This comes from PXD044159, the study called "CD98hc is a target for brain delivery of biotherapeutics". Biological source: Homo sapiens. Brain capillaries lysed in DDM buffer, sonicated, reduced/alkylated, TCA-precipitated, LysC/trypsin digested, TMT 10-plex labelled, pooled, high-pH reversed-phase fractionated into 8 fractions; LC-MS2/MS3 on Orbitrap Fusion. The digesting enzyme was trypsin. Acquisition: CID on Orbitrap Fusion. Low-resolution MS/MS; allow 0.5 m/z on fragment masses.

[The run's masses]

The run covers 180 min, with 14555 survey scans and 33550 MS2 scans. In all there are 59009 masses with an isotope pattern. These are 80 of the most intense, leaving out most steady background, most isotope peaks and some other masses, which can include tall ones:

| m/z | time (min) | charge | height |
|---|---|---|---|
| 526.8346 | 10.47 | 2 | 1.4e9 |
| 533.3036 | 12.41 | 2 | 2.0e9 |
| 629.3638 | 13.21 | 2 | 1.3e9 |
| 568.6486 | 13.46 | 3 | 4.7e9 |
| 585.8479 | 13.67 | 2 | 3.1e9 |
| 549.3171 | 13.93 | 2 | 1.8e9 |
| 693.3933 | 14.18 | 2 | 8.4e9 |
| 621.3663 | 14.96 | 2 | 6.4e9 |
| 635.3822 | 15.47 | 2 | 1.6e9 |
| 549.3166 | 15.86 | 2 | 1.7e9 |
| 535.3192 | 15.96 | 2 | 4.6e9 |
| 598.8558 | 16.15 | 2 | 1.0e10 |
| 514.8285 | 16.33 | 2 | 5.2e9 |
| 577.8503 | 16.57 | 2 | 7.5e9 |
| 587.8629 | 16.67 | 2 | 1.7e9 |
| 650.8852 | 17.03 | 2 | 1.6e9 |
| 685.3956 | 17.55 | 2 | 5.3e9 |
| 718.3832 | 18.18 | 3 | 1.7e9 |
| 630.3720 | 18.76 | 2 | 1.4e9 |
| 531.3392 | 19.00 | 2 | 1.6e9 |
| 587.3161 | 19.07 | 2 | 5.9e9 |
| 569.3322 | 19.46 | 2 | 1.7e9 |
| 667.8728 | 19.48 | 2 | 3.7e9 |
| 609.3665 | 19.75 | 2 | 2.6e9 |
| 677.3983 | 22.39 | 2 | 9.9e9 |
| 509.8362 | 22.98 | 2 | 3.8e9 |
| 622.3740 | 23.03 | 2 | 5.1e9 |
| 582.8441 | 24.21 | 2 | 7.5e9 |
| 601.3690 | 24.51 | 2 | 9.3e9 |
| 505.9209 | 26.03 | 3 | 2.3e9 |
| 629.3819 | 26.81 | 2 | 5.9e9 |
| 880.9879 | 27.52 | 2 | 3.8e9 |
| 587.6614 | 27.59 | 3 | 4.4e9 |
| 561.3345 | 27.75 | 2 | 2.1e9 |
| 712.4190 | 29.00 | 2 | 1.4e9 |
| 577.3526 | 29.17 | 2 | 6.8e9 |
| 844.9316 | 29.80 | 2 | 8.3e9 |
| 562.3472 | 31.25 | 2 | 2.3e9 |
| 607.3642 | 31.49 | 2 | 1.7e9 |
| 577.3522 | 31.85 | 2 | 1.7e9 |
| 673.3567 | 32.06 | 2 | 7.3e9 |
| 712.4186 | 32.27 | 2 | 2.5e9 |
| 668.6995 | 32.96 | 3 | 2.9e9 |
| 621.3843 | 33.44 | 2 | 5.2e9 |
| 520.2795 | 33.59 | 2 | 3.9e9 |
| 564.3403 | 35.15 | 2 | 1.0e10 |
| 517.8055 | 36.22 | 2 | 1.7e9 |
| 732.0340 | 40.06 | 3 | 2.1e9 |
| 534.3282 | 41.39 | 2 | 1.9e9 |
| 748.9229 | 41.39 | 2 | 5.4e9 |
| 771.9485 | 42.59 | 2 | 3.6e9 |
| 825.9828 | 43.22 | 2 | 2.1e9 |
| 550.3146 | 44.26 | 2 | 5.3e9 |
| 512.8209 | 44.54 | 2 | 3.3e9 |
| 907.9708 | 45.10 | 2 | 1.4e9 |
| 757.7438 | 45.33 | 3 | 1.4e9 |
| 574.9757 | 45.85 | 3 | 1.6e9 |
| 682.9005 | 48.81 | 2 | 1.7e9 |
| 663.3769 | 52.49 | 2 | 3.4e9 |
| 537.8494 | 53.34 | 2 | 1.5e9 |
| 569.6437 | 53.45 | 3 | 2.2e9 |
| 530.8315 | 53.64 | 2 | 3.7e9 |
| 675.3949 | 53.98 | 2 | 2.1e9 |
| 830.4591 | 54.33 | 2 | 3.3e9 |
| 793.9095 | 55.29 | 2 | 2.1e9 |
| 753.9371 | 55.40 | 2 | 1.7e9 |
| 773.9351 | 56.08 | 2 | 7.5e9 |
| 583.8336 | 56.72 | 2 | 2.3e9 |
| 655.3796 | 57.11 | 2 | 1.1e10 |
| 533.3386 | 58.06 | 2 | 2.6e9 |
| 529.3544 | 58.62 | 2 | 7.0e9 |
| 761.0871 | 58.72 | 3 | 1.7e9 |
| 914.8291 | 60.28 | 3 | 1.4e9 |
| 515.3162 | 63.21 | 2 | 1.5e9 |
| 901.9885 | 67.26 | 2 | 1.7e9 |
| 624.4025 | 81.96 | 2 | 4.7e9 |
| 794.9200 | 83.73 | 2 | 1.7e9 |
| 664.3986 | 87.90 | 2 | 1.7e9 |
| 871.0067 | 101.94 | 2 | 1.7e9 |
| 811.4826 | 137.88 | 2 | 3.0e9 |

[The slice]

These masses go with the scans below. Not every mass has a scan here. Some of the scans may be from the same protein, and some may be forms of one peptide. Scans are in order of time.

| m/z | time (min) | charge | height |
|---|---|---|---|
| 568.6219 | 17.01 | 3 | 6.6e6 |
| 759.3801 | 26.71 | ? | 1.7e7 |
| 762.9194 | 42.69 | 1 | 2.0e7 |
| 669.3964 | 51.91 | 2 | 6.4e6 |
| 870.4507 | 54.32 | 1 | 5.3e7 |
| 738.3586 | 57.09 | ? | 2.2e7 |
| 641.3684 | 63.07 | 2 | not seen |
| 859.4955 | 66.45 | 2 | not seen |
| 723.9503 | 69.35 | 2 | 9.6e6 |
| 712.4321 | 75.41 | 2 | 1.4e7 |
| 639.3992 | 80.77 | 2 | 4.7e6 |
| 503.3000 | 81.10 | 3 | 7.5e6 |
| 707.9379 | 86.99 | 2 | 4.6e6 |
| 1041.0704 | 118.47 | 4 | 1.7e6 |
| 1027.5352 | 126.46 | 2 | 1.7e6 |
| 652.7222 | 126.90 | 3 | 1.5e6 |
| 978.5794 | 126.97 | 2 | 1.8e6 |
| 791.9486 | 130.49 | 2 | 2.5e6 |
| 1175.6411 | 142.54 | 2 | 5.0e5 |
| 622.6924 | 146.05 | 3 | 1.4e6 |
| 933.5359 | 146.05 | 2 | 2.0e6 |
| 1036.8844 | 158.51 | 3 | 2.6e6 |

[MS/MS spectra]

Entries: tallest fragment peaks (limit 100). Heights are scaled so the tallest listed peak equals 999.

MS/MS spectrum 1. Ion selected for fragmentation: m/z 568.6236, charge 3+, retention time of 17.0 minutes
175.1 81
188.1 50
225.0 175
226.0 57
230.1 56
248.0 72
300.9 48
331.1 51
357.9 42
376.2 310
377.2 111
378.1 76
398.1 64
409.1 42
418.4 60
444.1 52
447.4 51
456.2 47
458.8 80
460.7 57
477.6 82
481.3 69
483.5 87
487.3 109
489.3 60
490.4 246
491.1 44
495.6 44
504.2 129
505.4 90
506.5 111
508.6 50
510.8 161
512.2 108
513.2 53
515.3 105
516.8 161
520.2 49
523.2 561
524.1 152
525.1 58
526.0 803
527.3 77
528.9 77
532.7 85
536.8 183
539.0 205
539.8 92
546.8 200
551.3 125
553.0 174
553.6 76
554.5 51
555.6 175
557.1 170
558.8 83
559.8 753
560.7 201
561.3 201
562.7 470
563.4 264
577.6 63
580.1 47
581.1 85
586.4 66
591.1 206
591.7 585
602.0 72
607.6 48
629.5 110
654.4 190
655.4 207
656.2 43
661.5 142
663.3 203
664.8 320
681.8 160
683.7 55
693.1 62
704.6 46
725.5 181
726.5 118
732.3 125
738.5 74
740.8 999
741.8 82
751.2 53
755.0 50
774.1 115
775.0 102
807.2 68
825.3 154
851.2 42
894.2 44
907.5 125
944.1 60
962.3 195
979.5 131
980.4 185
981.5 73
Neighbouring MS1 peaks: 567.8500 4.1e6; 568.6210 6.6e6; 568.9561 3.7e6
Peaks accounted for: 376.2 = y1+, 523.2 = y2+, 654.4 = y3+, 725.5 = y4+, 477.6 = y6++, 740.8 = y10++, 225.0 = b2+, 851.2 = b7+, 979.5 = b8+, 490.4 = b8++, 526.0 = b9++, 591.7 = b10++, 664.8 = b11++, 516.8 = b9-H2O++, 562.7 = precursor-H2O+++, 377.2 = y1+ isotope, 524.1 = y2+ isotope
Possible peptides:
* SHPQHYTQAMFK[+229.1629] (confidence 99%)
Source protein: Phosphatidylinositol 4-kinase alpha (PI4KA, P42356)

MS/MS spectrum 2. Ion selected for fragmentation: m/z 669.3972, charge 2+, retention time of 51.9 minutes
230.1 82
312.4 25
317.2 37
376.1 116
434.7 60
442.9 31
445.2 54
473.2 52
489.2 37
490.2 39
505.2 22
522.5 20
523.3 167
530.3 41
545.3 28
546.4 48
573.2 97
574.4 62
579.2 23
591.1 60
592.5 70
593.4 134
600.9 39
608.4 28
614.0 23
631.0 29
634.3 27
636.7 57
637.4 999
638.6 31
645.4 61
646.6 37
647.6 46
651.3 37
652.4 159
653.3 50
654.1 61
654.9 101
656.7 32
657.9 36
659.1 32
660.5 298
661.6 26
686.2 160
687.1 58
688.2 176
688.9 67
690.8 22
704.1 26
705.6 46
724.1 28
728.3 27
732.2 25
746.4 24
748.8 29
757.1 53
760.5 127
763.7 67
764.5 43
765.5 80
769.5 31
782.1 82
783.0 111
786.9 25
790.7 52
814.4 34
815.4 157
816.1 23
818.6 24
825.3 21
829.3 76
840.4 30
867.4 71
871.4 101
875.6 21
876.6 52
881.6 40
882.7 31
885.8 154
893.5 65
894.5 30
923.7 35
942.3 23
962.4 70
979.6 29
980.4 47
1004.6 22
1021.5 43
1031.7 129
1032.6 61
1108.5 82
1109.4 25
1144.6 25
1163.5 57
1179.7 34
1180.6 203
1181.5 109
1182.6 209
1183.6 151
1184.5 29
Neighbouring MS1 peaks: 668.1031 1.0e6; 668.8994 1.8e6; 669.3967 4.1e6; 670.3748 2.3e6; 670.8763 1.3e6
Peaks accounted for: 376.1 = y1+, 523.3 = y2+, 652.4 = y3+, 765.5 = y4+, 893.5 = y5+, 1021.5 = y6+, 317.2 = b1+, 445.2 = b2+, 573.2 = b3+, 686.2 = b4+, 815.4 = b5+, 962.4 = b6+, 875.6 = y5-H2O+, 1004.6 = y6-NH3+, 545.3 = a3+, 660.5 = precursor-H2O++, 653.3 = y3+ isotope, 687.1 = b4+ isotope, 894.5 = y5+ isotope
Possible peptides:
* [+229.1629]-SQQLEFK[+229.1629] (confidence 99%)
Source protein: Nesprin-2 (SYNE2, Q8WXH0)

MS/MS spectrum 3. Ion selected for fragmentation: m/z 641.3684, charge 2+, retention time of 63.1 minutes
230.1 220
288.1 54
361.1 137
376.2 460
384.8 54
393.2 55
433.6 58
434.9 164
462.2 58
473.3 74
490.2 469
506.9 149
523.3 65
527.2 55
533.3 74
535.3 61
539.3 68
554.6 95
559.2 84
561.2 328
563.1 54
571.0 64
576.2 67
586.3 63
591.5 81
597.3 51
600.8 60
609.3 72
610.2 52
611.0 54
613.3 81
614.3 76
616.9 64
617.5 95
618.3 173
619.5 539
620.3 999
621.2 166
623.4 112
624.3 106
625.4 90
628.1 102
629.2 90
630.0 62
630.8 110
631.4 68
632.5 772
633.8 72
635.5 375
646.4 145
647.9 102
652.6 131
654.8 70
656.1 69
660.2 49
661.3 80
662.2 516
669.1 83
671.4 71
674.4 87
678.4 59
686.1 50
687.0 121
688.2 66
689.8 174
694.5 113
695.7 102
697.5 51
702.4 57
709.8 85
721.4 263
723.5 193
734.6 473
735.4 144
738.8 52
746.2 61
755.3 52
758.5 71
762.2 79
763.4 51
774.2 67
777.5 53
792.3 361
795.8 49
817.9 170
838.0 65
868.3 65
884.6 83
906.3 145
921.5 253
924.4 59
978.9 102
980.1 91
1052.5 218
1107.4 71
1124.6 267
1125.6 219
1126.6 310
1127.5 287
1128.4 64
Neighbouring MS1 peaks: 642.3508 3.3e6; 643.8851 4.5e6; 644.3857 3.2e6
Peaks accounted for: 376.2 = y1+, 523.3 = y2+, 620.3 = y3+, 721.4 = y4+, 792.3 = y5+, 921.5 = y6+, 361.1 = b1+, 490.2 = b2+, 561.2 = b3+, 662.2 = b4+, 906.3 = b6+, 462.2 = a2+, 533.3 = a3+, 632.5 = precursor-H2O++, 621.2 = y3+ isotope
Possible peptides:
* [+229.1629]-MEATPFK[+229.1629] (confidence 99%)
Source protein: Phosphatidylinositol 4-kinase alpha (PI4KA, P42356) (or a close relative)

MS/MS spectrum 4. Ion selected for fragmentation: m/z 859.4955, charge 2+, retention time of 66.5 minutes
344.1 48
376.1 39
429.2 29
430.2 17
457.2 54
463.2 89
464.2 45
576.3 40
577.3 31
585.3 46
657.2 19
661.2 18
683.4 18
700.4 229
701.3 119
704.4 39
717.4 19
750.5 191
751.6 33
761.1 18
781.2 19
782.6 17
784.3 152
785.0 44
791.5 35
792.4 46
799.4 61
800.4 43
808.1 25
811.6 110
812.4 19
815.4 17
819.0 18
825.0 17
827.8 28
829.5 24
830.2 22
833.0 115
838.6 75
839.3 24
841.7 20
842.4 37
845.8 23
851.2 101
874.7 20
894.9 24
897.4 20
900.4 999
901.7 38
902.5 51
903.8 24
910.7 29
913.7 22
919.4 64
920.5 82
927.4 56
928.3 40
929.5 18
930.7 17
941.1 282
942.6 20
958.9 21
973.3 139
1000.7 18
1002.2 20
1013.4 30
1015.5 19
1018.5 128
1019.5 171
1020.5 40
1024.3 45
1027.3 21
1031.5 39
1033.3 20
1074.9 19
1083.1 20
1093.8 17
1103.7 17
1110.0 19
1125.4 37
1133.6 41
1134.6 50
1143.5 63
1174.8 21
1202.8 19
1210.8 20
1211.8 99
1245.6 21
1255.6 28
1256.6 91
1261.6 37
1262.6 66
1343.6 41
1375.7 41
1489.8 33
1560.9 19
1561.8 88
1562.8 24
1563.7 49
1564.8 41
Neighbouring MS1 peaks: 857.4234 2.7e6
Peaks accounted for: 376.1 = y1+, 463.2 = y2+, 576.3 = y3+, 704.4 = y4+, 791.5 = y5+, 919.4 = y6+, 1018.5 = y7+, 1133.6 = y8+, 1261.6 = y9+, 344.1 = b1+, 457.2 = b2+, 585.3 = b3+, 700.4 = b4+, 799.4 = b5+, 927.4 = b6+, 1255.6 = b9+, 902.5 = y6-NH3+, 429.2 = a2+, 851.2 = precursor-NH3++, 701.3 = b4+ isotope, 928.3 = b6+ isotope
Possible peptides:
* [+229.1629]-NIQDVQSQISK[+229.1629] (confidence 99%)
Source protein: Nesprin-2 (SYNE2, Q8WXH0)

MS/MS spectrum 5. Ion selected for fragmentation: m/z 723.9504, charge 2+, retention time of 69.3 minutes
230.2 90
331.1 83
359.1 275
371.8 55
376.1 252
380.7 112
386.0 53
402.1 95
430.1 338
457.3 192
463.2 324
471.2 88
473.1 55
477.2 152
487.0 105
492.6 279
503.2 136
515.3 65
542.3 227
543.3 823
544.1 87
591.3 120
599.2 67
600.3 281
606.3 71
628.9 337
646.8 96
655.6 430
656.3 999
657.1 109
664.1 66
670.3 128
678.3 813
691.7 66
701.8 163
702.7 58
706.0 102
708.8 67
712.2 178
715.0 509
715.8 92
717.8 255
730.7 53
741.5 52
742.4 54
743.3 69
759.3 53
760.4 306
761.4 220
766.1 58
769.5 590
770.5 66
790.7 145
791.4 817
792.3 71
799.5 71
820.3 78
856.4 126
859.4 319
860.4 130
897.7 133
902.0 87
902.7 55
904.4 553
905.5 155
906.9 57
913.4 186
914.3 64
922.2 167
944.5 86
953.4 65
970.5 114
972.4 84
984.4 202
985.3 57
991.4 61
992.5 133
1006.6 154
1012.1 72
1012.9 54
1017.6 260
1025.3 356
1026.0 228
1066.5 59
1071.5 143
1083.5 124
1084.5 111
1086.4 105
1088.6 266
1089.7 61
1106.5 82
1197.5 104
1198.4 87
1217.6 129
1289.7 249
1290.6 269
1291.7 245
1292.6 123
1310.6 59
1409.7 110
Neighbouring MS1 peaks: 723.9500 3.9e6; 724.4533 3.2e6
Peaks accounted for: 376.1 = y1+, 477.2 = y2+, 591.3 = y3+, 678.3 = y4+, 791.4 = y5+, 904.4 = y6+, 1017.6 = y7+, 1088.6 = y8+, 359.1 = b1+, 430.1 = b2+, 543.3 = b3+, 656.3 = b4+, 769.5 = b5+, 856.4 = b6+, 970.5 = b7+, 1071.5 = b8+, 953.4 = b7-NH3+, 331.1 = a1+, 402.1 = a2+, 515.3 = a3+, 741.5 = a5+, 715.0 = precursor-H2O++, 657.1 = b4+ isotope, 770.5 = b5+ isotope, 792.3 = y5+ isotope, 905.5 = y6+ isotope, 1089.7 = y8+ isotope
Possible peptides:
* [+229.1629]-EALIISNTK[+229.1629] (confidence 99%)
Source protein: Nesprin-2 (SYNE2, Q8WXH0)

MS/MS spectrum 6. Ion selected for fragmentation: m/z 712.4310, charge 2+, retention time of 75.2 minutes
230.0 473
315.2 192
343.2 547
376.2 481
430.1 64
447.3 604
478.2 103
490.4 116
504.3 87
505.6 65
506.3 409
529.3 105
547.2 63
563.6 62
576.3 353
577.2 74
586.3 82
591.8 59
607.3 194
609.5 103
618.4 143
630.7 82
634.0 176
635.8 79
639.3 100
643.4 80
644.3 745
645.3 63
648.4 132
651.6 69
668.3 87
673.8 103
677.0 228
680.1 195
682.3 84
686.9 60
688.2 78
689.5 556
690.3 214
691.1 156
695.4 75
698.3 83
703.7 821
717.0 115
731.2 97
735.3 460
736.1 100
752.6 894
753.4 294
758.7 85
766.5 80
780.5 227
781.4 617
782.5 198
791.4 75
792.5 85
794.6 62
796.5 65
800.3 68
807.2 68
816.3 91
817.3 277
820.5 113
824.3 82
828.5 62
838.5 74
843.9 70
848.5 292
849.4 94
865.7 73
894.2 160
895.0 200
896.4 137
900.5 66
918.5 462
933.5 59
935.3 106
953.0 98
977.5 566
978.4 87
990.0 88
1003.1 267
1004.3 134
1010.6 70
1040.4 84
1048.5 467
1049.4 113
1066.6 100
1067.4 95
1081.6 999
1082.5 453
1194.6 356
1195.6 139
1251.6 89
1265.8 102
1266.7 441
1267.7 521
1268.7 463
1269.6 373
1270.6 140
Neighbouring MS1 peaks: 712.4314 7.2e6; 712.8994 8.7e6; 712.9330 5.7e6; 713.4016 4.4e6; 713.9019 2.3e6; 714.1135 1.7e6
Peaks accounted for: 376.2 = y1+, 447.3 = y2+, 576.3 = y3+, 689.5 = y4+, 817.3 = y5+, 918.5 = y6+, 1081.6 = y7+, 343.2 = b1+, 506.3 = b2+, 607.3 = b3+, 735.3 = b4+, 848.5 = b5+, 977.5 = b6+, 1048.5 = b7+, 800.3 = y5-NH3+, 900.5 = y6-H2O+, 315.2 = a1+, 478.2 = a2+, 703.7 = precursor-H2O++, 577.2 = y3+ isotope, 690.3 = y4+ isotope, 849.4 = b5+ isotope, 978.4 = b6+ isotope, 1049.4 = b7+ isotope, 1082.5 = y7+ isotope
Possible peptides:
* [+229.1629]-LYTQLEAK[+229.1629] (confidence 99%)
Source protein: Nesprin-2 (SYNE2, Q8WXH0)

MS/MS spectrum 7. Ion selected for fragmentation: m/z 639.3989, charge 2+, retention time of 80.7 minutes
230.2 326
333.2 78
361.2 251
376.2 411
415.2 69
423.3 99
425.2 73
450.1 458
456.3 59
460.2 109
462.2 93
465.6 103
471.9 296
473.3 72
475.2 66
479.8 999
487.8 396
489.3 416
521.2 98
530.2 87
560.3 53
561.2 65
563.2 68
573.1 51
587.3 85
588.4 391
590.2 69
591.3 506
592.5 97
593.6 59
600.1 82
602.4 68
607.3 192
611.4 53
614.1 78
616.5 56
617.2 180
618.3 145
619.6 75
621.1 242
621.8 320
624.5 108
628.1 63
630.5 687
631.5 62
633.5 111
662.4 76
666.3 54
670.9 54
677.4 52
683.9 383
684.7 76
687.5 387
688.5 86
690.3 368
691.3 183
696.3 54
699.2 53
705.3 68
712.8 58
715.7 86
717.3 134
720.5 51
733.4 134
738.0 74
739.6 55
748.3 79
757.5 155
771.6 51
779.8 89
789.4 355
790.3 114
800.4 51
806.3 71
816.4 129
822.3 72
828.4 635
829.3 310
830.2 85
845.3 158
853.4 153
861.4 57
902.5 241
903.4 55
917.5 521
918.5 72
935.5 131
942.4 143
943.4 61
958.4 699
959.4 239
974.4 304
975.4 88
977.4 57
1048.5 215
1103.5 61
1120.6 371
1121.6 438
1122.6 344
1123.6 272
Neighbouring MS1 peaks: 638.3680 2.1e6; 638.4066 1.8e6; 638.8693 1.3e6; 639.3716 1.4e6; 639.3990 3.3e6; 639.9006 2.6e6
Peaks accounted for: 376.2 = y1+, 489.3 = y2+, 588.4 = y3+, 687.5 = y4+, 816.4 = y5+, 917.5 = y6+, 361.2 = b1+, 462.2 = b2+, 591.3 = b3+, 690.3 = b4+, 789.4 = b5+, 902.5 = b6+, 573.1 = b3-H2O+, 333.2 = a1+, 563.2 = a3+, 630.5 = precursor-H2O++, 592.5 = b3+ isotope, 688.5 = y4+ isotope, 691.3 = b4+ isotope, 790.3 = b5+ isotope, 903.4 = b6+ isotope, 918.5 = y6+ isotope
Possible peptides:
* [+229.1629]-MTEVVLK[+229.1629] (confidence 99%)
Source protein: Nesprin-2 (SYNE2, Q8WXH0)

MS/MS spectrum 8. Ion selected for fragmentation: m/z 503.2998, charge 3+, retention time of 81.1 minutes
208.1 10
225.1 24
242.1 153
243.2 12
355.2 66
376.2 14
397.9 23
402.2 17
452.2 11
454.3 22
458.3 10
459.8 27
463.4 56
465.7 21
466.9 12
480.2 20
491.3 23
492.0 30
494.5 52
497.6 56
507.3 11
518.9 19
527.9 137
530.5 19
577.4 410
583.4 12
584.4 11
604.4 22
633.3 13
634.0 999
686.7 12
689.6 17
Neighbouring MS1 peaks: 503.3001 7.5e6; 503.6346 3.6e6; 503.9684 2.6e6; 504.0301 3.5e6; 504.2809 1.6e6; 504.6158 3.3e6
Peaks accounted for: 463.4 = y6++, 527.9 = y7++, 577.4 = y8++, 634.0 = y9++, 242.1 = b2+, 355.2 = b3+, 454.3 = b4+, 225.1 = b2-NH3+
Possible peptides:
* LQIVEMPLAHK[+229.1629] (confidence 99%)
Source protein: Serpin H1 (SERPINH1, P50454)

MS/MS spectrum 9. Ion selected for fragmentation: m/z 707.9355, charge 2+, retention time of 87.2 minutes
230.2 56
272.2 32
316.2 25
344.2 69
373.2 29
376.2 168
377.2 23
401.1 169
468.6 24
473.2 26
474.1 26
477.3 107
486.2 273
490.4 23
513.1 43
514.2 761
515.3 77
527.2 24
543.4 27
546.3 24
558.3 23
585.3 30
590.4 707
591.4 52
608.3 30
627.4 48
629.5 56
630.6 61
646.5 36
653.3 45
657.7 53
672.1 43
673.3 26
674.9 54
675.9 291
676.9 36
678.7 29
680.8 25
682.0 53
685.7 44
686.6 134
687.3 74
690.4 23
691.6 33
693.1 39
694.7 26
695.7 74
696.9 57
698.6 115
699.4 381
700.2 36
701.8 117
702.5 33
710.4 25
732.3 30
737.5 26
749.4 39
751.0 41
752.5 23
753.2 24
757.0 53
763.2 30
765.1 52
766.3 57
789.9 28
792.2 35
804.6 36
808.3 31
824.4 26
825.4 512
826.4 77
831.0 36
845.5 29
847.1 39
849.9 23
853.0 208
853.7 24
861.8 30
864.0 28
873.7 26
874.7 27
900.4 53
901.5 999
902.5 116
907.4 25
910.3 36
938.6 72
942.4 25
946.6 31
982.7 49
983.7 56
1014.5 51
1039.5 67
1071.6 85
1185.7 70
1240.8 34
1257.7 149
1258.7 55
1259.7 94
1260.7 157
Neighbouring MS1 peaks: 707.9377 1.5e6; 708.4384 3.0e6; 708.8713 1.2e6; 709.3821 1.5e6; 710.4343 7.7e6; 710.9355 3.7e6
Peaks accounted for: 376.2 = y1+, 477.3 = y2+, 590.4 = y3+, 901.5 = y6+, 1071.6 = y8+, 344.2 = b1+, 401.1 = b2+, 514.2 = b3+, 710.4 = b5+, 825.4 = b6+, 938.6 = b7+, 1039.5 = b8+, 316.2 = a1+, 373.2 = a2+, 486.2 = a3+, 698.6 = precursor-H2O++, 377.2 = y1+ isotope, 515.3 = b3+ isotope, 591.4 = y3+ isotope, 826.4 = b6+ isotope, 902.5 = y6+ isotope
Possible peptides:
* [+229.1629]-NGLPVDITK[+229.1629] (confidence 99%)
Source protein: Coiled-coil and C2 domain-containing protein 1A (CC2D1A, Q6P1N0)

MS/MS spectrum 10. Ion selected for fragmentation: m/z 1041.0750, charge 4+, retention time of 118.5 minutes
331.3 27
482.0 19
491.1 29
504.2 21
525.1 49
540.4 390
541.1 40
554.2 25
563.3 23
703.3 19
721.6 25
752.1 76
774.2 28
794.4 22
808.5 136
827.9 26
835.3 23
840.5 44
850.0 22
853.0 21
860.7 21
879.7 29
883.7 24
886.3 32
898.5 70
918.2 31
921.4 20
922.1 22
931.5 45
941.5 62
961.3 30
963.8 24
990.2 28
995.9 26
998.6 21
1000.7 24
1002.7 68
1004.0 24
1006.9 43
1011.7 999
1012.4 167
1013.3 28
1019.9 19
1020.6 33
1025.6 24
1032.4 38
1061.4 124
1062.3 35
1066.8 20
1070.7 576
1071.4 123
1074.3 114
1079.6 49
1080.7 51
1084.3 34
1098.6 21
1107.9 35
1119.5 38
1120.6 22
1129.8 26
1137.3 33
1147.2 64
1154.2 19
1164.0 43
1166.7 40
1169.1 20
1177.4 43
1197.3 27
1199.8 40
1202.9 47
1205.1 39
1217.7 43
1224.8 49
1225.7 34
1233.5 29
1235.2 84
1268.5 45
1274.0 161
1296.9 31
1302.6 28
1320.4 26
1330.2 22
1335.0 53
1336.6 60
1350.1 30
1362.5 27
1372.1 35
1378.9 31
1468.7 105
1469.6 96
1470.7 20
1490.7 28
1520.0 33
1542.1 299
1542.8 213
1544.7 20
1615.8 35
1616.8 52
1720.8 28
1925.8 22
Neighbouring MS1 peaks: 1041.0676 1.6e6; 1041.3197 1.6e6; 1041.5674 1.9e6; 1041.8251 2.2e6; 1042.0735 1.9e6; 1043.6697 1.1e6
Peaks accounted for: 840.5 = y8+, 941.5 = y9+, 1468.7 = y14+, 1011.7 = y17++, 1274.0 = y23++, 1378.9 = y25++, 1542.1 = y29++, 1079.6 = b8+, 540.4 = b8++, 1615.8 = b14+, 808.5 = b14++, 1074.3 = b28+++, 331.3 = a1+, 1070.7 = y10+ or b20++, 1469.6 = y14+ isotope
Possible peptides:
* [+229.1629]-ETPGRPPDPTGAPLPGPTGDPVK[+229.1629]PTSLETPSAPLLSR (confidence 98%)
Source protein: Patatin-like phospholipase domain-containing protein 6 (PNPLA6, Q8IY17)

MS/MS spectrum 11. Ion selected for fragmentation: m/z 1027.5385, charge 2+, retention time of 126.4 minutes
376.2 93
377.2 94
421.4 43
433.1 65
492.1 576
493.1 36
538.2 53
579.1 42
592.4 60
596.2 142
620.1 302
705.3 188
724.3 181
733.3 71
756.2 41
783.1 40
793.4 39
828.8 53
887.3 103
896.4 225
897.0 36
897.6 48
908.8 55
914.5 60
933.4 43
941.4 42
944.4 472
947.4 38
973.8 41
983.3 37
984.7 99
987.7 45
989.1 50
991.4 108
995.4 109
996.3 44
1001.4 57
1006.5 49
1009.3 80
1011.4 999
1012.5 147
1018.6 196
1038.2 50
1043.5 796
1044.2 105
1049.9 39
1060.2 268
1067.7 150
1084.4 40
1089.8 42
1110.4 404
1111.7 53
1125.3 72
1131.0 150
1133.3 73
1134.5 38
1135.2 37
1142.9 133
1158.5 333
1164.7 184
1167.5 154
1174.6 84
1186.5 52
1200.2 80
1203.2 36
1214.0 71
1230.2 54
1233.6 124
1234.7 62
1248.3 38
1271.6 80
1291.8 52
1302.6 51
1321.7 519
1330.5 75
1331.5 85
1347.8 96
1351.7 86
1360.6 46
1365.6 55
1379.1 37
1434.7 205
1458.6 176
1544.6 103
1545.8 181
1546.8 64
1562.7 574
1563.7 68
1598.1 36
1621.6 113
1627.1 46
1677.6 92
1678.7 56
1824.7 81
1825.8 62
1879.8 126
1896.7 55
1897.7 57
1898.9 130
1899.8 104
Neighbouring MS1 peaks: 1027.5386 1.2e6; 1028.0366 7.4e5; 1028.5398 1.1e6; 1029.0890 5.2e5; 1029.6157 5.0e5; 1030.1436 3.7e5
Peaks accounted for: 376.2 = y1+, 433.1 = y2+, 596.2 = y3+, 724.3 = y4+, 887.3 = y5+, 944.4 = y6+, 1043.5 = y7+, 1158.5 = y8+, 1321.7 = y9+, 1434.7 = y10+, 1562.7 = y11+, 1677.6 = y12+, 377.2 = b1+, 492.1 = b2+, 620.1 = b3+, 733.3 = b4+, 896.4 = b5+, 1011.4 = b6+, 1110.4 = b7+, 1167.5 = b8+, 1330.5 = b9+, 1458.6 = b10+, 1621.6 = b11+, 1678.7 = b12+, 1544.6 = y11-H2O+, 1545.8 = y11-NH3+, 705.3 = a4+, 1302.6 = a9+, 1018.6 = precursor-H2O++, 493.1 = b2+ isotope, 1012.5 = b6+ isotope, 1546.8 = y11-NH3+ isotope, 1563.7 = y11+ isotope
Possible peptides:
* [+229.1629]-FDQIYDVGYQYGK[+229.1629] (confidence 99%)
Source protein: Patatin-like phospholipase domain-containing protein 6 (PNPLA6, Q8IY17)

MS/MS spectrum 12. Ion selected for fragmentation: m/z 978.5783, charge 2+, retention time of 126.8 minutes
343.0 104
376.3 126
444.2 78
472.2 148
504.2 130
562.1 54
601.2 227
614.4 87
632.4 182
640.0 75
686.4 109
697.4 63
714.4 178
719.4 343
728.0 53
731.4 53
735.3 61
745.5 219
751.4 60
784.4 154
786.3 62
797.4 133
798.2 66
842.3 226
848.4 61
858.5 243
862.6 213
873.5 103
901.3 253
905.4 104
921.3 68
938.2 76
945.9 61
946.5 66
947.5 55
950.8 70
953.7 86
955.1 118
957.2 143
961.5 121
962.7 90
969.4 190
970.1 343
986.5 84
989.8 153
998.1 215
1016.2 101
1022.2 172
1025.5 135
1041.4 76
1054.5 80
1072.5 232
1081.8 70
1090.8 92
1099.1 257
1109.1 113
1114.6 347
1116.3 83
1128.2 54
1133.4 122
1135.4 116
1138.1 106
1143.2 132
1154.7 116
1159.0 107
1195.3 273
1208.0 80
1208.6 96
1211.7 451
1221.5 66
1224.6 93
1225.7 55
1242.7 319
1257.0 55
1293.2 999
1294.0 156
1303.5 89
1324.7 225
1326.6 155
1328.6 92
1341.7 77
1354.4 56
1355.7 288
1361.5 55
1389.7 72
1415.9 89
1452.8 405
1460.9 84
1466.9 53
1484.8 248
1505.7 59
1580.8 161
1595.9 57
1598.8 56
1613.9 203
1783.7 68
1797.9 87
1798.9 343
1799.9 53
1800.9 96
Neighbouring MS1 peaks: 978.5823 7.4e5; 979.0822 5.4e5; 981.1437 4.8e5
Peaks accounted for: 376.3 = y1+, 504.2 = y2+, 632.4 = y3+, 745.5 = y4+, 858.5 = y5+, 986.5 = y6+, 1114.6 = y7+, 1242.7 = y8+, 1355.7 = y9+, 1484.8 = y10+, 1613.9 = y11+, 472.2 = b2+, 601.2 = b3+, 714.4 = b4+, 1211.7 = b8+, 1324.7 = b9+, 1452.8 = b10+, 1580.8 = b11+, 614.4 = y3-H2O+, 1466.9 = y10-H2O+, 1595.9 = y11-H2O+, 444.2 = a2+, 686.4 = a4+, 969.4 = precursor-H2O++
Possible peptides:
* [+229.1629]-LEEIQQQILQQK[+229.1629] (confidence 99%)
Source protein: Nesprin-2 (SYNE2, Q8WXH0)

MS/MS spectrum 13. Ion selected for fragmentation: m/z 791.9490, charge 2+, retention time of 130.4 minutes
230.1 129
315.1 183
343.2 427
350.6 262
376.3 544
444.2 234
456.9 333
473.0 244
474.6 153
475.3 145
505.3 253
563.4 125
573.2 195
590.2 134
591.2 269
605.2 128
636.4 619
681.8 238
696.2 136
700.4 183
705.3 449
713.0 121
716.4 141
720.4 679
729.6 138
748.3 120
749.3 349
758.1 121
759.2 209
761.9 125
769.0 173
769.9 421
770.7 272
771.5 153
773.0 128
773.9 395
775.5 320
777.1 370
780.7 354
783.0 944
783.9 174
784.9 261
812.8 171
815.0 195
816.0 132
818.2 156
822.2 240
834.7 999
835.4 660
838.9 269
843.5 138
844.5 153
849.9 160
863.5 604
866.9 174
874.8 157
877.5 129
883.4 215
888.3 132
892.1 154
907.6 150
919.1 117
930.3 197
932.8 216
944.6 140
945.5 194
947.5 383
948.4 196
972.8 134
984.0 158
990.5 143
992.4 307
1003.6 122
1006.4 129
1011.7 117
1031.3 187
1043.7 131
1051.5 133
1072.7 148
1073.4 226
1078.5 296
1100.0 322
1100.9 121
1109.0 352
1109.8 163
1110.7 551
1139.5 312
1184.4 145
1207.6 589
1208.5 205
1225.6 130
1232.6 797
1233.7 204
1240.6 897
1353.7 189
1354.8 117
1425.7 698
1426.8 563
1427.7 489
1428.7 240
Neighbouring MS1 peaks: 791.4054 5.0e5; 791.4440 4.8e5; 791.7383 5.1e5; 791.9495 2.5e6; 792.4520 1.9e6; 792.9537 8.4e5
Peaks accounted for: 376.3 = y1+, 505.3 = y2+, 636.4 = y3+, 749.3 = y4+, 863.5 = y5+, 992.4 = y6+, 1139.5 = y7+, 1240.6 = y8+, 343.2 = b1+, 444.2 = b2+, 591.2 = b3+, 720.4 = b4+, 947.5 = b6+, 1078.5 = b7+, 1207.6 = b8+, 563.4 = a3+, 783.0 = precursor-H2O++, 948.4 = b6+ isotope, 1208.5 = b8+ isotope
Possible peptides:
* [+229.1629]-LTFENIMEK[+229.1629] (confidence 99%)
Source protein: Nesprin-2 (SYNE2, Q8WXH0)

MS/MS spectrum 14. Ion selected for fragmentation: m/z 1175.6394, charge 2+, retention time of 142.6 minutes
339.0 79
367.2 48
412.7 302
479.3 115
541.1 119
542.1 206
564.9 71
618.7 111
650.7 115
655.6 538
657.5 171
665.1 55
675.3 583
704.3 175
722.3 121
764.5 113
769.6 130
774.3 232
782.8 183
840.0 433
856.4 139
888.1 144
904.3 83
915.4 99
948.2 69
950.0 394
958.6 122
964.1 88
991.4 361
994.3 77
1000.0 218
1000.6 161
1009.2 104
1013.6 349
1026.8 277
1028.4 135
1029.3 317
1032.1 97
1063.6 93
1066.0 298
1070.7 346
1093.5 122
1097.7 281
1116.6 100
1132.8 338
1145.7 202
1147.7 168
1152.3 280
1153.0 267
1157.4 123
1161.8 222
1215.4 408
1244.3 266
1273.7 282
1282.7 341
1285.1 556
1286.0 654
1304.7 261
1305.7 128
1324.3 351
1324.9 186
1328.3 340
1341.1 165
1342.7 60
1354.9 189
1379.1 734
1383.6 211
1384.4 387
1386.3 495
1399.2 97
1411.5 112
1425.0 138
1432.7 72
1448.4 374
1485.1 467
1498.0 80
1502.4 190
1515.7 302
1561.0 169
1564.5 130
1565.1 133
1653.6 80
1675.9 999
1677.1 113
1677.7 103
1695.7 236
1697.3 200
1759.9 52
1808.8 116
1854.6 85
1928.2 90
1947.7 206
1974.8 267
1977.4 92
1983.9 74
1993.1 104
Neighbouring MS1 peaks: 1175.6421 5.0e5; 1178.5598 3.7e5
Peaks accounted for: 675.3 = y4+, 1273.7 = y9+, 1695.7 = y12+, 1808.8 = y13+, 655.6 = b4+, 1304.7 = b9+, 1432.7 = b10+, 1561.0 = b11+, 1675.9 = b12+, 657.5 = y4-H2O+, 769.6 = b5-NH3+, 1305.7 = b9+ isotope
Possible peptides:
* [+229.1629]-AIQIMYQNLQQDGLEK[+229.1629] (confidence 90%)
Source protein: Carboxypeptidase Q (CPQ, Q9Y646)

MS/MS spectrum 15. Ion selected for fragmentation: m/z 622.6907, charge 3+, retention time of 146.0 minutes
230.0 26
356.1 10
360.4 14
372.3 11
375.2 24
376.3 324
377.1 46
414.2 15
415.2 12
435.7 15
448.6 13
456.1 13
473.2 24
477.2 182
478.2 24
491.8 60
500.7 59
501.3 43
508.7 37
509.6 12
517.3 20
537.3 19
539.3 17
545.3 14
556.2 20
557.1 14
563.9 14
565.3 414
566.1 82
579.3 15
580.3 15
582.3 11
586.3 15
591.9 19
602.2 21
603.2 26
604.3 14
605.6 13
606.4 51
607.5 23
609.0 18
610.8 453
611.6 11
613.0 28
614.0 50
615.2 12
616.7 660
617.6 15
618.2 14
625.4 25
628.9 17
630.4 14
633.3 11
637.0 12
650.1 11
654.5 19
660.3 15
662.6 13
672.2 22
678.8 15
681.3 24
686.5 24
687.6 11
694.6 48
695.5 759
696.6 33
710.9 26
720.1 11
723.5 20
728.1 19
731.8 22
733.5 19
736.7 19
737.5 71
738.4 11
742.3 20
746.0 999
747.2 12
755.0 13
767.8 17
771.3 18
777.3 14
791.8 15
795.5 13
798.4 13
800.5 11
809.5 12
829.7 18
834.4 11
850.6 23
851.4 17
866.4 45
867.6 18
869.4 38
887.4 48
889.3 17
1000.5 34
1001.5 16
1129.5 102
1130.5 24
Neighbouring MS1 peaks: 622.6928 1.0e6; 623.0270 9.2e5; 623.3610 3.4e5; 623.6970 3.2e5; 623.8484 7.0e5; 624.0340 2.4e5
Peaks accounted for: 376.3 = y1+, 477.2 = y2+, 737.5 = y4+, 866.4 = y5+, 501.3 = b3+, 887.4 = b7+, 1000.5 = b8+, 500.7 = b8++, 1129.5 = b9+, 565.3 = b9++, 695.5 = b11++, 746.0 = b12++, 606.4 = y3-H2O+, 869.4 = b7-H2O+, 491.8 = b8-H2O++, 686.5 = b11-H2O++, 616.7 = precursor-H2O+++, 377.1 = y1+ isotope, 478.2 = y2+ isotope, 607.5 = y3-H2O+ isotope, 738.4 = y4+ isotope, 867.6 = y5+ isotope, 1001.5 = b8+ isotope, 1130.5 = b9+ isotope
Possible peptides:
* [+229.1629]-ALSPSDSLEIFTK[+229.1629] (confidence 99%)
Source protein: Nesprin-2 (SYNE2, Q8WXH0)

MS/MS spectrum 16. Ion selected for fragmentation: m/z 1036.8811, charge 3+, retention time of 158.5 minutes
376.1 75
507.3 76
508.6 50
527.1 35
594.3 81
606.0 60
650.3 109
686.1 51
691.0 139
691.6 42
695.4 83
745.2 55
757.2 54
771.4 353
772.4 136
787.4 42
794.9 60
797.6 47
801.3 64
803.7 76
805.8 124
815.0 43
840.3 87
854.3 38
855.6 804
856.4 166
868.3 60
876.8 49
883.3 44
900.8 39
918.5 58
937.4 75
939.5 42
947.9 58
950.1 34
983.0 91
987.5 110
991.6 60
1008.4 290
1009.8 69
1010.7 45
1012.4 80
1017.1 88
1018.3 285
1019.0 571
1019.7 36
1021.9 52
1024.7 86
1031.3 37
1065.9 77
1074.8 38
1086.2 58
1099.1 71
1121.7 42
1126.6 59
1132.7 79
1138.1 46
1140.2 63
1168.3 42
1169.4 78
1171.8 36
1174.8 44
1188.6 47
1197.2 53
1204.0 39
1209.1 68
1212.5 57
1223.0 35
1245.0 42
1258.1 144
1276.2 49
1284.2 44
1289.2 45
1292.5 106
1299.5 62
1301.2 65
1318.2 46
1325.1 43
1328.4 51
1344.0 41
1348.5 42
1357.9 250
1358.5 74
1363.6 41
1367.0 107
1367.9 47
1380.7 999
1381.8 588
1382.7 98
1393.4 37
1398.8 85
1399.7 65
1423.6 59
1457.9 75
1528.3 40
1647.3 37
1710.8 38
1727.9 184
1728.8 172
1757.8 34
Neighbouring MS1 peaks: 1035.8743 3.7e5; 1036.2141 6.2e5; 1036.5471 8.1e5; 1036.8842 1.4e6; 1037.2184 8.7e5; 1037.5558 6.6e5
Peaks accounted for: 507.3 = y2+, 594.3 = y3+, 695.4 = y4+, 937.4 = y6+, 1212.5 = y8+, 1380.7 = y10+, 855.6 = y13++, 1012.4 = y17++, 771.4 = b5+, 1171.8 = b9+, 1299.5 = b11+, 650.3 = b11++, 1398.8 = b12+, 815.0 = b14++, 1727.9 = b15+, 1086.2 = b19++, 1258.1 = b22++, 1301.2 = b23++, 1367.0 = b24++, 805.8 = b14-H2O++, 1357.9 = b24-H2O++, 691.0 = b12-H2O++ or y10++, 772.4 = b5+ isotope, 1381.8 = y10+ isotope, 1399.7 = b12+ isotope, 1728.8 = b15+ isotope
Possible peptides:
* [+229.1629]-SIQNVPESSGAVETVPAFQEITSMK[+229.1629] selected as M+1 (confidence 99%)
Source protein: Nesprin-2 (SYNE2, Q8WXH0)

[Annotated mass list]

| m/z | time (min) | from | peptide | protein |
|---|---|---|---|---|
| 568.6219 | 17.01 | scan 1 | SHPQHYTQAMFK[+229.1629] | PI4KA |
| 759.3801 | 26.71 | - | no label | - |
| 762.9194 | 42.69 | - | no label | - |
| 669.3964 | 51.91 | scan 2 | [+229.1629]-SQQLEFK[+229.1629] | SYNE2 |
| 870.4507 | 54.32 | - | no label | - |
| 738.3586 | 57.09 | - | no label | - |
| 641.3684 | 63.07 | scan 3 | [+229.1629]-MEATPFK[+229.1629] | PI4KA (or a close relative) |
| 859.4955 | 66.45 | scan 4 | [+229.1629]-NIQDVQSQISK[+229.1629] | SYNE2 |
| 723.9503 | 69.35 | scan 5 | [+229.1629]-EALIISNTK[+229.1629] | SYNE2 |
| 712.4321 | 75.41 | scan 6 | [+229.1629]-LYTQLEAK[+229.1629] | SYNE2 |
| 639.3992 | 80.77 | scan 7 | [+229.1629]-MTEVVLK[+229.1629] | SYNE2 |
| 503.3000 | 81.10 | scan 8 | LQIVEMPLAHK[+229.1629] | SERPINH1 |
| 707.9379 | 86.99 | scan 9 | [+229.1629]-NGLPVDITK[+229.1629] | CC2D1A |
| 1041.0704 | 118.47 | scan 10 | [+229.1629]-ETPGRPPDPTGAPLPGPTGDPVK[+229.1629]PTSLETPSAPLLSR | PNPLA6 |
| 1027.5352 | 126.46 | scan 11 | [+229.1629]-FDQIYDVGYQYGK[+229.1629] | PNPLA6 |
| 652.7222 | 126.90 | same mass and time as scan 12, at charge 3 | [+229.1629]-LEEIQQQILQQK[+229.1629] | SYNE2 |
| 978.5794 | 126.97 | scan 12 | [+229.1629]-LEEIQQQILQQK[+229.1629] | SYNE2 |
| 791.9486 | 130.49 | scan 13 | [+229.1629]-LTFENIMEK[+229.1629] | SYNE2 |
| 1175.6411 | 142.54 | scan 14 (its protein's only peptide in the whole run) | [+229.1629]-AIQIMYQNLQQDGLEK[+229.1629] | CPQ (rests on one peptide) |
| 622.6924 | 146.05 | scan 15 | [+229.1629]-ALSPSDSLEIFTK[+229.1629] | SYNE2 |
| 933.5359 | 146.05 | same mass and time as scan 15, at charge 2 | [+229.1629]-ALSPSDSLEIFTK[+229.1629] | SYNE2 |
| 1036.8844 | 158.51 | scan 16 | [+229.1629]-SIQNVPESSGAVETVPAFQEITSMK[+229.1629] selected as M+1 | SYNE2 |

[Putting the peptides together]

- Scans 1 and 3: 2 peptides of Phosphatidylinositol 4-kinase alpha (PI4KA, P42356). These scans cover residues 1184-1195 and 2008-2014 of its 2102 residues. 1 of the peptides could also come from a close relative.
- Scans 2, 4, 5, 6, 7, 12, 13, 15 and 16: 9 peptides of Nesprin-2 (SYNE2, Q8WXH0). These scans cover residues 883-891, 1442-1452, 1770-1794, 2461-2468, 2826-2832, 3065-3071, 3537-3561 and 3633-3641 of its 6885 residues.
- Scans 10 and 11: 2 peptides of Patatin-like phospholipase domain-containing protein 6 (PNPLA6, Q8IY17). These scans cover residues 381-417 and 1239-1251 of its 1375 residues.